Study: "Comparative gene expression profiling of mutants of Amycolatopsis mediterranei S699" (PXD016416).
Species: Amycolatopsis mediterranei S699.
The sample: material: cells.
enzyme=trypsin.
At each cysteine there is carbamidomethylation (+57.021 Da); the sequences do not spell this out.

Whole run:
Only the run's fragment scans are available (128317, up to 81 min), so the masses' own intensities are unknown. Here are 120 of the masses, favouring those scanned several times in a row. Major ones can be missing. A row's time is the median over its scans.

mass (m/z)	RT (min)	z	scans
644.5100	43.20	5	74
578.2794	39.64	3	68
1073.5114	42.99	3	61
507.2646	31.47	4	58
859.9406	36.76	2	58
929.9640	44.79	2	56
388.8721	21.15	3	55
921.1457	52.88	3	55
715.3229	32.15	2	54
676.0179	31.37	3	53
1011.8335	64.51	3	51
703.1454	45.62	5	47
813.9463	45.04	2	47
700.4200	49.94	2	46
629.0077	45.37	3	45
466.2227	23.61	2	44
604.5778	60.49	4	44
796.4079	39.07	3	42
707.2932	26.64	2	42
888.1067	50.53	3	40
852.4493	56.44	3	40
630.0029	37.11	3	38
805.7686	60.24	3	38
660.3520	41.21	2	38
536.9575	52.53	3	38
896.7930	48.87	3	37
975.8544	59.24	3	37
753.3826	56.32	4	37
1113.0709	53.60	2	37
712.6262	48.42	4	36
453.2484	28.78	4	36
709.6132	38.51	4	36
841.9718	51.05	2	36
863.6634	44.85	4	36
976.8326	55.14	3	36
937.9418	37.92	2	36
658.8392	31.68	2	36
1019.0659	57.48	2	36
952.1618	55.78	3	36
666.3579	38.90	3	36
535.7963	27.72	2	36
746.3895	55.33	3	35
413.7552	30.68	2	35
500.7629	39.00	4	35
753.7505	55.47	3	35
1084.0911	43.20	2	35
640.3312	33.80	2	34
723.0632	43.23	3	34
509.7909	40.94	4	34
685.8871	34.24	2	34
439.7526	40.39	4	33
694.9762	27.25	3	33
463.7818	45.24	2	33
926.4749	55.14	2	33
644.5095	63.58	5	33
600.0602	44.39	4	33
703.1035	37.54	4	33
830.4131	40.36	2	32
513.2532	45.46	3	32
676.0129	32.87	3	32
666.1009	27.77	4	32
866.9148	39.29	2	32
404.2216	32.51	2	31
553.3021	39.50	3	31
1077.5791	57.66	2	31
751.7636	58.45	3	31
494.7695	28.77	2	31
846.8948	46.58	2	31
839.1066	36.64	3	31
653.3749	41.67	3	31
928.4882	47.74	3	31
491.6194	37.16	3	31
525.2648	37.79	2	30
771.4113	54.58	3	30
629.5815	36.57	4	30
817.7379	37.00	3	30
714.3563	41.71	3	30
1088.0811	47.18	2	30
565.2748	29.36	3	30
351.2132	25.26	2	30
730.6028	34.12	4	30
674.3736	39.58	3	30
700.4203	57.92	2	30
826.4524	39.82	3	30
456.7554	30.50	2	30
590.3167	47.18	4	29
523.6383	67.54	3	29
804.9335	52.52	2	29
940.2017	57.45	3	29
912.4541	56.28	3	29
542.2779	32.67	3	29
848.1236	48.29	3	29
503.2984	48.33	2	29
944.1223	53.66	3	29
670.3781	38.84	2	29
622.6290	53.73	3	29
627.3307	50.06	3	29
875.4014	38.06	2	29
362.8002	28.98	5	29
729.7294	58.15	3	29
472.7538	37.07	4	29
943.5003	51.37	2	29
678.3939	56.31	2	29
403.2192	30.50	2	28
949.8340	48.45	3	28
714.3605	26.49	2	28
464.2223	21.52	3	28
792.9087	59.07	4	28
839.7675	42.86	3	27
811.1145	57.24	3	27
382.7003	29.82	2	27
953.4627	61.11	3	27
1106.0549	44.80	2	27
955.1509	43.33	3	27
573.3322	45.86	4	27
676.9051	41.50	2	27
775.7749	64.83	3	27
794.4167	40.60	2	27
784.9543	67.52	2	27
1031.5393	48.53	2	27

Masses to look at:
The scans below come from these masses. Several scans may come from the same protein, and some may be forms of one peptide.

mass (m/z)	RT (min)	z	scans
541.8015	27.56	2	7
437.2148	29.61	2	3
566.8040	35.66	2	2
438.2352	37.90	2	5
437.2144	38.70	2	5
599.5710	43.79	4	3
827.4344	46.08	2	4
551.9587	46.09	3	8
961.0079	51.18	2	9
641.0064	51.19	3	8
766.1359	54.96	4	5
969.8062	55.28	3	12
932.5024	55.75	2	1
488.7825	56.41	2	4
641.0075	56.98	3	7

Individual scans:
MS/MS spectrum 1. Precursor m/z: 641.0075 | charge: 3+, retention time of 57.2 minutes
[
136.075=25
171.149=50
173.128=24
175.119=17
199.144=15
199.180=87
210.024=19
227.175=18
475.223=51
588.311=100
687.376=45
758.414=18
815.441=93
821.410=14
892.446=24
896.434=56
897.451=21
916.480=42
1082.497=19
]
Best match: LIDSSAAYALTGAVIANDR (prob. 0.99)
Matched peaks: y5 (588.31) | y8 (815.44) | a2 (199.18) | y4 (475.22) | y6 (687.38) | y9 (916.48) | imm(Y) (136.08) | b9 (892.45) | y7 (758.41) | b2 (227.18) | y1 (175.12) | b8 (821.41)

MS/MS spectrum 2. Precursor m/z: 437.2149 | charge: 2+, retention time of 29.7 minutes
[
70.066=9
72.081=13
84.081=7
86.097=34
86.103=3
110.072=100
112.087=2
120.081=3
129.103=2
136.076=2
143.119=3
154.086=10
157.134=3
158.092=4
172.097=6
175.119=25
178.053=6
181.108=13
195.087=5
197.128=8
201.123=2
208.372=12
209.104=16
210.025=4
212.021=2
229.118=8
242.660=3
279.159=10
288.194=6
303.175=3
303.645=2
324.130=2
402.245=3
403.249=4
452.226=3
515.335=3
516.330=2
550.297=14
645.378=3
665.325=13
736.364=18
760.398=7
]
Best match: HADLFDR (prob. 0.98)
Matched peaks: imm(H) (110.07) | imm(L/I) (86.10) | y1 (175.12) | y6 (736.36) | b2 (209.10) | y4 (550.30) | y5 (665.33) | a2 (181.11) | internal DL (229.12) | y1-NH3 (158.09) | imm(F) (120.08) | internal DL-CO (201.12) | b3 (324.13) | imm(R-NH3) (112.09)

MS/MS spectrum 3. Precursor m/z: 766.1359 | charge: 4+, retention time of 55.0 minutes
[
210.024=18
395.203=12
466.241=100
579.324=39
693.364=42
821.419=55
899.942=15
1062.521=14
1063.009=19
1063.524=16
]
Best match: DLAGIHFTGSTATFQHLWGTVGANIAGYR (prob. 0.60)
Matched peaks: y4 (466.24) | y8 (821.42) | y6 (693.36) | y5 (579.32) | b20-NH3^2 (1063.01) | b20-H2O^2 (1062.52) | y3 (395.20)

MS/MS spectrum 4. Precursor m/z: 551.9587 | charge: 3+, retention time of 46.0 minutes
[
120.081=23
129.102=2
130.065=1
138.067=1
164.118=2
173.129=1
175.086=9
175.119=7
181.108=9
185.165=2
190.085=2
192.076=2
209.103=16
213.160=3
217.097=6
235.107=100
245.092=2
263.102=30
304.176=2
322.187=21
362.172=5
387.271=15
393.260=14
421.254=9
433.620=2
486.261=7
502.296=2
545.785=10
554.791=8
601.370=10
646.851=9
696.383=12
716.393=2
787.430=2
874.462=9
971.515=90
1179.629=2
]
Best match: DFVLAHPSADVDVLR (prob. 0.99)
Matched peaks: a2 (235.11) | y9 (971.52) | b2 (263.10) | imm(F) (120.08) | internal LAH (322.19) | internal AH (209.10) | y3 (387.27) | y13^2 (696.38) | y10-H2O^2 (545.79) | y5 (601.37) | y8 (874.46) | internal VLAH (421.25) | y12^2 (646.85) | internal AH-CO (181.11) | y10^2 (554.79) | y1 (175.12) | y9^2 (486.26) | b3 (362.17) | internal VL (213.16) | y4 (502.30) | y7 (787.43) | b2-H2O (245.09) | y6 (716.39) | internal VL-CO (185.17)

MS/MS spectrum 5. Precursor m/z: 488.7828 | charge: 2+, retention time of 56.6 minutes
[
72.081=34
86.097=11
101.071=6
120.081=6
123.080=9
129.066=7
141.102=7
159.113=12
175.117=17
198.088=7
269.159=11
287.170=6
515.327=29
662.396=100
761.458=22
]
Best match: AGSVFNLLR (prob. 0.99)
Matched peaks: y5 (662.40) | imm(V) (72.08) | y4 (515.33) | y6 (761.46) | y1 (175.12) | imm(L/I) (86.10) | b2 (129.07) | b3-H2O (198.09) | a2 (101.07) | imm(F) (120.08)

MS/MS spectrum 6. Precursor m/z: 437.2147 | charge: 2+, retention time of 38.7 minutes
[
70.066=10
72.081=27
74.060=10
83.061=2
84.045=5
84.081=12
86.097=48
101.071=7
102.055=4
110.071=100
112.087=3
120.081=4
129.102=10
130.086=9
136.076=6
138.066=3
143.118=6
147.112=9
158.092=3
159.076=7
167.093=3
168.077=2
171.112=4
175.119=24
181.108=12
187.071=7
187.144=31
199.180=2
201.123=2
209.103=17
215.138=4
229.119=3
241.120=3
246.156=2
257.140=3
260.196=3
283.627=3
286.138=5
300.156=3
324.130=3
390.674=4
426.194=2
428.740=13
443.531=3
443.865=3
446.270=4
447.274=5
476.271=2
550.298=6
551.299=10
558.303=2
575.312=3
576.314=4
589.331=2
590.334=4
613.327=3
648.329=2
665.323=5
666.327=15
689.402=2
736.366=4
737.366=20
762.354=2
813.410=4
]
The same precursor as scan 2, but 9 min later. The peaks in common include that scan's b2, b3, y1, y4, y5 and y6.
Best match: HADLFDR (prob. 0.95)
Matched peaks: imm(H) (110.07) | imm(L/I) (86.10) | y1 (175.12) | b2 (209.10) | a2 (181.11) | internal AD (187.07) | internal AD-CO (159.08) | y4 (550.30) | y5 (665.32) | imm(F) (120.08) | y6 (736.37) | y1-NH3 (158.09) | internal ADL (300.16) | b3 (324.13) | imm(R-NH3) (112.09) | internal DL (229.12) | internal DL-CO (201.12)

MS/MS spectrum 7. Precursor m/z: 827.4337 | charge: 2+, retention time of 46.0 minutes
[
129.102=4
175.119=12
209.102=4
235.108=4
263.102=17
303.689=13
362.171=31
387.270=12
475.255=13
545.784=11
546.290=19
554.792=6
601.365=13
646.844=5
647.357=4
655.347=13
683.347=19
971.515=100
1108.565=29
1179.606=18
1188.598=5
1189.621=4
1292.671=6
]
Same neutral mass as scan 4, in a different charge state and at about the same time. Recurring here: that scan's b2, b3, y1, y3, y5, y9, y10^2 and y12^2.
Best match: DFVLAHPSADVDVLR (prob. 0.99)
Matched peaks: y9 (971.52) | b3 (362.17) | y10 (1108.57) | b5 (546.29) | b6 (683.35) | y11 (1179.61) | b2 (263.10) | y5 (601.37) | b4 (475.26) | y3 (387.27) | y1 (175.12) | y10-H2O^2 (545.78) | y12 (1292.67) | y10^2 (554.79) | y12^2 (646.84) | internal AH (209.10) | a2 (235.11)

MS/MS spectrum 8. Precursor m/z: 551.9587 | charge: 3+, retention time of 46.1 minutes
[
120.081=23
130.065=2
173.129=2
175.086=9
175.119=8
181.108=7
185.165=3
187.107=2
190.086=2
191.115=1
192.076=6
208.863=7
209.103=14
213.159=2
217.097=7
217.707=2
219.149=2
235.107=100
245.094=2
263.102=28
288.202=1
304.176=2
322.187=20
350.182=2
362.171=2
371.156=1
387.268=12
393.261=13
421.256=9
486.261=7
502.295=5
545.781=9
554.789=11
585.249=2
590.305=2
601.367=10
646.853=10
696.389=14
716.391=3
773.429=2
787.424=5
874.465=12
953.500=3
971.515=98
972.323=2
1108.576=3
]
Same precursor as scan 4 and at about the same time. The peaks in common include that scan's y6, y7, y8, y9, y9^2, y10^2, y12^2 and y13^2.
Best match: DFVLAHPSADVDVLR (prob. 0.99)
Matched peaks: a2 (235.11) | y9 (971.52) | b2 (263.10) | imm(F) (120.08) | internal LAH (322.19) | y13^2 (696.39) | internal AH (209.10) | y8 (874.47) | y3 (387.27) | y10^2 (554.79) | y5 (601.37) | y12^2 (646.85) | internal VLAH (421.26) | y10-H2O^2 (545.78) | y1 (175.12) | y9^2 (486.26) | internal AH-CO (181.11) | y4 (502.30) | y7 (787.42) | internal VL-CO (185.17) | y6 (716.39) | y9-H2O (953.50) | y10 (1108.58) | y11^2 (590.31) | b3 (362.17) | internal VL (213.16) | b2-H2O (245.09) | internal PSADVD (585.25) | y6-NH3^2 (350.18) | internal PSAD (371.16) | y2 (288.20)

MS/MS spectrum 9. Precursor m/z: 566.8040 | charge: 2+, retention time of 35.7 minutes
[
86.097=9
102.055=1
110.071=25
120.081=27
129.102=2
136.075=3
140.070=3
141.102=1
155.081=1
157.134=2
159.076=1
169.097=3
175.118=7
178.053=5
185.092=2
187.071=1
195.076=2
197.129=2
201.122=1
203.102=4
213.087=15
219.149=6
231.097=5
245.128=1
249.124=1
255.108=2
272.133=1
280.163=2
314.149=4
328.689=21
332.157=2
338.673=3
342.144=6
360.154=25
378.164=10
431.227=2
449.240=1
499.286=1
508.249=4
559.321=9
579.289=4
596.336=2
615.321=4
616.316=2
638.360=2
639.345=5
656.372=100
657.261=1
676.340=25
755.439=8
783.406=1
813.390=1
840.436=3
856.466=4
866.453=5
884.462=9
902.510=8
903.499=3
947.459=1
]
Best match: ETFVPPTSVR (prob. 0.99)
Matched peaks: y6 (656.37) | imm(F) (120.08) | b3-H2O (360.15) | y6^2 (328.69) | b2-H2O (213.09) | b3 (378.16) | y5 (559.32) | y7 (755.44) | y8 (902.51) | y1 (175.12) | b2 (231.10) | y6-NH3 (639.35) | a2 (203.10) | y5^2 (280.16) | y6-H2O (638.36) | internal VP (197.13) | a1 (102.06) | internal TF (249.12)
Probably co-isolated: DRPFVPATHPAFGER, charge 3, m/z 566.29; its peaks: b2 (272.13) | y4 (508.25) | y5 (579.29) | b5 (615.32) | y6 (676.34) | b8 (884.46)

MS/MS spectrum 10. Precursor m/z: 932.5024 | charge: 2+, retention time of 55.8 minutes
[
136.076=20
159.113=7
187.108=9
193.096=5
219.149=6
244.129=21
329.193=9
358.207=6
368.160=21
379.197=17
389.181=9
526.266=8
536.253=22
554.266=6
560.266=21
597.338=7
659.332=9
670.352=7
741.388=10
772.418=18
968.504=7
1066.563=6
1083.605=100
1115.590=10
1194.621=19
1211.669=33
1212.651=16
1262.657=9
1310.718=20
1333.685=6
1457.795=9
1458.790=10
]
Best match: SVGYFVQPTILVSDNPK (prob. 0.90)
Matched peaks: y10 (1083.61) | y11 (1211.67) | b5-H2O (536.25) | y5 (560.27) | b3 (244.13) | internal GYF (368.16) | y12 (1310.72) | imm(Y) (136.08) | y11-NH3 (1194.62) | y7 (772.42) | y13 iso1 (1458.79) | y6 (659.33) | b2 (187.11) | y13 (1457.80) | b4-H2O (389.18) | a5 (526.27) | a2 (159.11) | y11-H2O^2 (597.34) | b5 (554.27) | y3 (358.21) | y10-NH3 (1066.56)

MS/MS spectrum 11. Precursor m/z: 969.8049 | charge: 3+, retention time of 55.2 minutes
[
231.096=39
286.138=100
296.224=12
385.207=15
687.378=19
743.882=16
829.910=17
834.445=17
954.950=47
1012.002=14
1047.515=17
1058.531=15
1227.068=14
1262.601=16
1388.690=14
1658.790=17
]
Best match: DGLVAETEALSYGDVTDLSHFGGAVIDR (prob. 0.90)
Matched peaks: b3 (286.14) | y18^2 (954.95) | internal ET (231.10) | y7 (687.38) | y16 (1658.79) | y8 (834.45) | y16^2 (829.91) | y14^2 (743.88) | y10 (1058.53) | b4 (385.21)

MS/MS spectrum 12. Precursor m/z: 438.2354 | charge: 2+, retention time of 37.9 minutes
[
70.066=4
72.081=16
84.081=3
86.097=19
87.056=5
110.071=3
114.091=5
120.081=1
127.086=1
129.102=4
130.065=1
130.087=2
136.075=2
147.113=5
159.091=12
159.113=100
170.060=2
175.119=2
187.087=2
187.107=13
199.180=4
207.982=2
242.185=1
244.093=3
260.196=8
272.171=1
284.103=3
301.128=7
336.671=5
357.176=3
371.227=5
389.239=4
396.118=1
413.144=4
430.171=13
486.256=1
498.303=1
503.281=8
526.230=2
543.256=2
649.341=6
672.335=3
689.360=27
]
Best match: SVWNELK (prob. 0.99)
Matched peaks: a2 (159.11) | y5 (689.36) | imm(L/I) (86.10) | imm(V) (72.08) | b2 (187.11) | internal WNE (430.17) | imm(W) (159.09) | y4 (503.28) | y2 (260.20) | internal WN (301.13) | y1 (147.11) | y5-NH3^2 (336.67) | imm(N) (87.06) | y3-H2O (371.23) | y1-H2O (129.10) | y3 (389.24) | internal NE (244.09) | imm(K-NH3) (84.08) | y5-NH3 (672.34) | internal NEL (357.18) | y1-NH3 (130.09) | internal WNEL (543.26) | y4-NH3 (486.26) | y2-H2O (242.19)

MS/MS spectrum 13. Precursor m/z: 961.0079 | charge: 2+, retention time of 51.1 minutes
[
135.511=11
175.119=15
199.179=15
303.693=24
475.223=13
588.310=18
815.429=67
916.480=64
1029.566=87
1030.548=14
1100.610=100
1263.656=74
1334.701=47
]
The same neutral mass as scan 1, at another charge, but 6 min earlier. The peaks in common include that scan's y1, y4, y5, y8 and y9.
Best match: LIDSSAAYALTGAVIANDR (prob. 0.99)
Matched peaks: y11 (1100.61) | y10 (1029.57) | y12 (1263.66) | y8 (815.43) | y9 (916.48) | y13 (1334.70) | y5 (588.31) | a2 (199.18) | y1 (175.12) | y4 (475.22)

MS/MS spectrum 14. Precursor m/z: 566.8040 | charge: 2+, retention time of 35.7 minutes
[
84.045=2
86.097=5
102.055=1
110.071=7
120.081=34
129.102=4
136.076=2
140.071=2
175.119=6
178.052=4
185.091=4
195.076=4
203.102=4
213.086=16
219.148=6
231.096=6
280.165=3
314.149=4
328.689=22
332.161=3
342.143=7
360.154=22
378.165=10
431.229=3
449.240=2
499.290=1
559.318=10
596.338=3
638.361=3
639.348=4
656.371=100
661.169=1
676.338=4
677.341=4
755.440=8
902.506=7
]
Same precursor as scan 9 and at about the same time. Recurring here: that scan's b3, y1, y5, y5^2, y6, y6^2, y7 and y8.
Best match: ETFVPPTSVR (prob. 0.99)
Matched peaks: y6 (656.37) | imm(F) (120.08) | b3-H2O (360.15) | y6^2 (328.69) | b2-H2O (213.09) | y5 (559.32) | b3 (378.17) | y7 (755.44) | y8 (902.51) | b2 (231.10) | y1 (175.12) | y6-NH3 (639.35) | a2 (203.10) | y6-H2O (638.36) | y5^2 (280.17) | imm(E-H2O) (84.05) | a1 (102.06)

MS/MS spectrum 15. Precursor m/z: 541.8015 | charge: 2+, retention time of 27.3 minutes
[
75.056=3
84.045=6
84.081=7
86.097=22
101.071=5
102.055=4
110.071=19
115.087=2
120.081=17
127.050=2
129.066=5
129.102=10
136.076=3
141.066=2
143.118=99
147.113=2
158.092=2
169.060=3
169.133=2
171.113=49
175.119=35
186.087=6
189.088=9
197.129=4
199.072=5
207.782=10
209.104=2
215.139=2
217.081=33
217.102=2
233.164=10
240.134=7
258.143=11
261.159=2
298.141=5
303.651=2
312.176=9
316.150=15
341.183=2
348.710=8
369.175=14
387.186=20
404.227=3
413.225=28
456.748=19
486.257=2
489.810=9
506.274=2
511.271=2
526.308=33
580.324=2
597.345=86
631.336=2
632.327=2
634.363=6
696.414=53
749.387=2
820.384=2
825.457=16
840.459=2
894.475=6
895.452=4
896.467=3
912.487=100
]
Best match: AVSEVALTHR (prob. 0.99)
Matched peaks: y8 (912.49) | a2 (143.12) | y5 (597.35) | y6 (696.41) | b2 (171.11) | y1 (175.12) | y4 (526.31) | internal SE (217.08) | y3 (413.23) | imm(L/I) (86.10) | b4 (387.19) | imm(H) (110.07) | y8^2 (456.75) | y7 (825.46) | internal VSE (316.15) | b4-H2O (369.18) | b3 (258.14) | y2 (312.18) | internal SE-CO (189.09) | y6^2 (348.71) | b3-H2O (240.13) | imm(E-H2O) (84.05) | y8-H2O (894.48) | internal SE-H2O (199.07) | internal VSE-H2O (298.14) | internal LT-H2O (197.13) | imm(E) (102.06) | y7-H2O^2 (404.23) | y5-NH3 (580.32) | y1-NH3 (158.09) | internal LT (215.14) | b5 (486.26)

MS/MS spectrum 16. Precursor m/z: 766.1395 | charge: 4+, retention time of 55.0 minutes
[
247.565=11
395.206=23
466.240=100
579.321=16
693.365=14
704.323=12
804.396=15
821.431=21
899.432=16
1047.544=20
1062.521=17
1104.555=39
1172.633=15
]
Best match: DLAGIHFTGSTATFQHLWGTVGANIAGYR (prob. 0.60)
Matched peaks: y4 (466.24) | y3 (395.21) | y8 (821.43) | b20-H2O^2 (1062.52) | y5 (579.32) | b17^2 (899.43) | y8-NH3 (804.40) | y6 (693.37)

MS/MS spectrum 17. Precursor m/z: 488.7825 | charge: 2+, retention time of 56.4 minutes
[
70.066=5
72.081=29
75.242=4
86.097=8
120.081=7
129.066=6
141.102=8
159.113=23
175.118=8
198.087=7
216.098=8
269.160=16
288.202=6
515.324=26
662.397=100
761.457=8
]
Same precursor as scan 5 and at about the same time. Shared peaks include scan 5's b2, y1, y4, y5 and y6.
Best match: AGSVFNLLR (prob. 0.99)
Matched peaks: y5 (662.40) | imm(V) (72.08) | y4 (515.32) | y1 (175.12) | b3 (216.10) | imm(L/I) (86.10) | y6 (761.46) | imm(F) (120.08) | b3-H2O (198.09) | b2 (129.07) | y2 (288.20)

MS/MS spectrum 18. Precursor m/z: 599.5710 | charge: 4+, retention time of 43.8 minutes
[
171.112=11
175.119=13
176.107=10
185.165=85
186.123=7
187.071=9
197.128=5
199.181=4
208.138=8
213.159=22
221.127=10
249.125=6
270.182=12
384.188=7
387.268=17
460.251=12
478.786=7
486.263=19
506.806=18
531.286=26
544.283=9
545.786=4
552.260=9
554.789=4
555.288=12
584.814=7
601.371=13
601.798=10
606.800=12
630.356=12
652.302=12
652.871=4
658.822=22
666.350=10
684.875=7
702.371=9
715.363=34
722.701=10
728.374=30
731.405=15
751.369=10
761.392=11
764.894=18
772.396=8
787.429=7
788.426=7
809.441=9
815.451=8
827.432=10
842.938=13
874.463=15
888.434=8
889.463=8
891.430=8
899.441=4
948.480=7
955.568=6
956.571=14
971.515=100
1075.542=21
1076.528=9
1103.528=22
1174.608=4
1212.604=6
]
Relative to scan 4, this peptide measures about 741.40 Da heavier. Recurring here: scan 4's y1, y3, y5, y7, y8, y9, y9^2 and y10^2.
Best match: LVGETGGKDFVLAHPSADVDVLR (prob. 0.99)
Matched peaks: y9 (971.52) | a2 (185.17) | y21^3 (728.37) | b2 (213.16) | y9^2 (486.26) | y3 (387.27) | y8 (874.46) | y1 (175.12) | y5 (601.37) | b3 (270.18) | y19^3 (666.35) | y15^2 (827.43) | internal GE (187.07) | y7 iso1 (788.43) | y7 (787.43) | internal GK (186.12) | y10^2 (554.79) | y10-H2O^2 (545.79)
Probably co-isolated: FTPSGAAVANFTVASTPR, charge 3, m/z 598.65; its peaks: b2 (249.13) | y4 (460.25) | y5 (531.29) | y6 (630.36) | y7 (731.41)

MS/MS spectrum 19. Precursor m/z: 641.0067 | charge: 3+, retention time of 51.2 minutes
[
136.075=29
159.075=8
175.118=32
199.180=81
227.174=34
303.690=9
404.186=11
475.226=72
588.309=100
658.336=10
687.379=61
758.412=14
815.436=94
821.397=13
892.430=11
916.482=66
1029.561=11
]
The same precursor as scan 1, but 6 min earlier. Shared peaks include that scan's b9, y1, y4, y5, y6, y7, y8 and y9.
Best match: LIDSSAAYALTGAVIANDR (prob. 0.99)
Matched peaks: y5 (588.31) | y8 (815.44) | a2 (199.18) | y4 (475.23) | y9 (916.48) | y6 (687.38) | b2 (227.17) | y1 (175.12) | imm(Y) (136.08) | y7 (758.41) | b8 (821.40) | y3 (404.19) | y10 (1029.56) | b9 (892.43) | b7 (658.34) | internal SA (159.08)

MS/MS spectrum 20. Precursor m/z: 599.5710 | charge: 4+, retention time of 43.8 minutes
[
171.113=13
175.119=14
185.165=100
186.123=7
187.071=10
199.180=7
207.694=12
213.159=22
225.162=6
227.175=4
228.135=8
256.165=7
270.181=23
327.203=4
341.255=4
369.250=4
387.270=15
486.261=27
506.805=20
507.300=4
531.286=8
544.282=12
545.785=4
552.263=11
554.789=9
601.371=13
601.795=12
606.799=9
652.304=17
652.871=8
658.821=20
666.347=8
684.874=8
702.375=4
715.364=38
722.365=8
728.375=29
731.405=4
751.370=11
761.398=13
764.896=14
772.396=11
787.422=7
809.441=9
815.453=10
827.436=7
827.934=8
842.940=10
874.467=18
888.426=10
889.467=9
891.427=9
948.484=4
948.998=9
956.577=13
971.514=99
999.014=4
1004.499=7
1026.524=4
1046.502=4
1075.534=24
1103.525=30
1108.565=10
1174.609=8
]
The same precursor as scan 18 and at about the same time. The peaks in common include scan 18's y7, y8, y9, y9^2, y10^2, y15^2, y19^3 and y21^3.
Best match: LVGETGGKDFVLAHPSADVDVLR (prob. 0.99)
Matched peaks: a2 (185.17) | y9 (971.51) | y21^3 (728.38) | y9^2 (486.26) | b3 (270.18) | b2 (213.16) | y8 (874.47) | y3 (387.27) | y1 (175.12) | y5 (601.37) | b15^2 (761.40) | y10 (1108.57) | internal GE (187.07) | y10^2 (554.79) | y15^2 iso1 (827.93) | y19^3 (666.35) | y7 (787.42) | y15^2 (827.44) | b10 (1004.50) | internal GK (186.12) | y18^2 (948.48) | y19^2 (999.01) | y10-H2O^2 (545.79)

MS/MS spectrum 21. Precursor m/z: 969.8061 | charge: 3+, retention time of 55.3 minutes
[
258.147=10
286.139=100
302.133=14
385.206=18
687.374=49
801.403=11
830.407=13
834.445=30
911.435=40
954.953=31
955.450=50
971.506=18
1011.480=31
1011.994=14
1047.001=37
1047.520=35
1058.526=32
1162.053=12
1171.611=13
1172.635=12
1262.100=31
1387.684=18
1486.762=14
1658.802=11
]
The same precursor as scan 11 and at about the same time. Shared peaks include scan 11's b3, b4, y7, y8, y10, y16 and y18^2.
Best match: DGLVAETEALSYGDVTDLSHFGGAVIDR (prob. 0.99)
Matched peaks: b3 (286.14) | y18^2 iso1 (955.45) | y7 (687.37) | y17^2 (911.44) | y20^2 (1047.00) | y10 (1058.53) | y24^2 (1262.10) | y19^2 (1011.48) | y18^2 (954.95) | y8 (834.45) | y9 (971.51) | y13 (1387.68) | b4 (385.21) | internal AET (302.13) | y14 (1486.76) | y11 (1171.61) | y22^2 (1162.05) | y16 (1658.80) | y15^2 (801.40) | a3 (258.15)

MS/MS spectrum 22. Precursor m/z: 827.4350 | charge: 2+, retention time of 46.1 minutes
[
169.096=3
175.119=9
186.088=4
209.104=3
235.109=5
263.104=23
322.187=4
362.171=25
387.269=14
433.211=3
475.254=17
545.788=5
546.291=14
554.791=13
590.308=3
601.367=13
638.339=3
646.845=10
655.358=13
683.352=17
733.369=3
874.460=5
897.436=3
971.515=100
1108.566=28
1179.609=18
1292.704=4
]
The same neutral mass as scan 4, at another charge and at about the same time. Recurring here: scan 4's b3, y1, y3, y5, y8, y9, y10^2 and y12^2.
Best match: DFVLAHPSADVDVLR (prob. 0.99)
Matched peaks: y9 (971.52) | y10 (1108.57) | b3 (362.17) | b2 (263.10) | y11 (1179.61) | b6 (683.35) | b4 (475.25) | b5 (546.29) | y3 (387.27) | y5 (601.37) | a6 (655.36) | y10^2 (554.79) | y12^2 (646.85) | y1 (175.12) | a2 (235.11) | y10-H2O^2 (545.79) | y8 (874.46) | y12 (1292.70) | internal LAH (322.19) | internal AH (209.10) | y11^2 (590.31) | y12-NH3^2 (638.34)

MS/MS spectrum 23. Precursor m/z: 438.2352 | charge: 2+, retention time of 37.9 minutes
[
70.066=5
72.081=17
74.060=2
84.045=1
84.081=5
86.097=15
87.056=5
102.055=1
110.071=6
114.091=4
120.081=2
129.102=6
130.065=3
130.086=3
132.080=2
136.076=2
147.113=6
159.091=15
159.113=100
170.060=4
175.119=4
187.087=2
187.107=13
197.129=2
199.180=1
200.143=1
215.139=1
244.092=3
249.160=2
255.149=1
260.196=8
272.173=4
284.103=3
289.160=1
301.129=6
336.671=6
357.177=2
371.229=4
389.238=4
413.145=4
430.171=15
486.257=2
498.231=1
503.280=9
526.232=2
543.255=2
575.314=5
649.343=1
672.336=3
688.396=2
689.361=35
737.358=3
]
The same precursor as scan 12 and at about the same time. Recurring here: that scan's b2, y1, y2, y3, y4 and y5.
Best match: SVWNELK (prob. 0.99)
Matched peaks: a2 (159.11) | y5 (689.36) | imm(V) (72.08) | internal WNE (430.17) | imm(L/I) (86.10) | imm(W) (159.09) | b2 (187.11) | y4 (503.28) | y2 (260.20) | y1-H2O (129.10) | y1 (147.11) | internal WN (301.13) | y5-NH3^2 (336.67) | imm(N) (87.06) | imm(K-NH3) (84.08) | y3 (389.24) | y3-H2O (371.23) | y5-NH3 (672.34) | y1-NH3 (130.09) | internal NE (244.09) | internal NEL (357.18) | internal WNEL (543.26) | y4-NH3 (486.26) | imm(E-H2O) (84.05) | imm(E) (102.06)

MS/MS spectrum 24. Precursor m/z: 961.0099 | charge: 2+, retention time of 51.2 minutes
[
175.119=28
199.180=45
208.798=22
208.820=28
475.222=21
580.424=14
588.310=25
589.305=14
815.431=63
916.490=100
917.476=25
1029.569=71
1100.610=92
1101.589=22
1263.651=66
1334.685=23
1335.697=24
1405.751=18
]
Same precursor as scan 13 and at about the same time. Recurring here: scan 13's y4, y5, y8, y9, y10, y11, y12 and y13.
Best match: LIDSSAAYALTGAVIANDR (prob. 0.99)
Matched peaks: y9 (916.49) | y11 (1100.61) | y10 (1029.57) | y12 (1263.65) | y8 (815.43) | a2 (199.18) | y1 (175.12) | y5 (588.31) | y13 iso1 (1335.70) | y13 (1334.69) | y4 (475.22) | y14 (1405.75)

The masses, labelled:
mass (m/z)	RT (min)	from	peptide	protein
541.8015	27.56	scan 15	AVSEVALTHR	L-glutamate gamma-semialdehyde dehydrogenase (A0A9R0NV43)
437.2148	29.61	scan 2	HADLFDR	L-glutamate gamma-semialdehyde dehydrogenase (A0A9R0NV43)
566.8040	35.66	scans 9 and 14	ETFVPPTSVR	L-glutamate gamma-semialdehyde dehydrogenase (A0A9R0NV43)
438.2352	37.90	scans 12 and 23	SVWNELK	L-glutamate gamma-semialdehyde dehydrogenase (A0A9R0NV43)
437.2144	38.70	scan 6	HADLFDR	L-glutamate gamma-semialdehyde dehydrogenase (A0A9R0NV43)
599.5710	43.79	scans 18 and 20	LVGETGGKDFVLAHPSADVDVLR	L-glutamate gamma-semialdehyde dehydrogenase (A0A9R0NV43)
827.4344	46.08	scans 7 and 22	DFVLAHPSADVDVLR	L-glutamate gamma-semialdehyde dehydrogenase (A0A9R0NV43)
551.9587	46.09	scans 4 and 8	DFVLAHPSADVDVLR	L-glutamate gamma-semialdehyde dehydrogenase (A0A9R0NV43)
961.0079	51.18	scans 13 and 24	LIDSSAAYALTGAVIANDR	L-glutamate gamma-semialdehyde dehydrogenase (A0A9R0NV43)
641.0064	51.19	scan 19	LIDSSAAYALTGAVIANDR	L-glutamate gamma-semialdehyde dehydrogenase (A0A9R0NV43)
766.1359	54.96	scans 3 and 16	DLAGIHFTGSTATFQHLWGTVGANIAGYR (uncertain)	L-glutamate gamma-semialdehyde dehydrogenase (A0A9R0NV43), if the peptide is right
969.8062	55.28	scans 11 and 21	DGLVAETEALSYGDVTDLSHFGGAVIDR	L-glutamate gamma-semialdehyde dehydrogenase (A0A9R0NV43)
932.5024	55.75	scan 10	SVGYFVQPTILVSDNPK	L-glutamate gamma-semialdehyde dehydrogenase (A0A9R0NV43)
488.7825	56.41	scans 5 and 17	AGSVFNLLR	L-glutamate gamma-semialdehyde dehydrogenase (A0A9R0NV43)
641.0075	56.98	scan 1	LIDSSAAYALTGAVIANDR	L-glutamate gamma-semialdehyde dehydrogenase (A0A9R0NV43)

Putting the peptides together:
- Scans 1, 2, 4, 5, 6, 7, 8, 9, 10, 11, 12, 13, 14, 15, 17, 18, 19, 20, 21, 22, 23 and 24: 10 peptides of L-glutamate gamma-semialdehyde dehydrogenase (RAM_13525, A0A9R0NV43). These scans cover residues 248-257, 291-313, 339-373, 379-385, 403-419, 448-466, 511-519 and 528-537 of its 542 residues. Scans 3 and 16 may belong here too.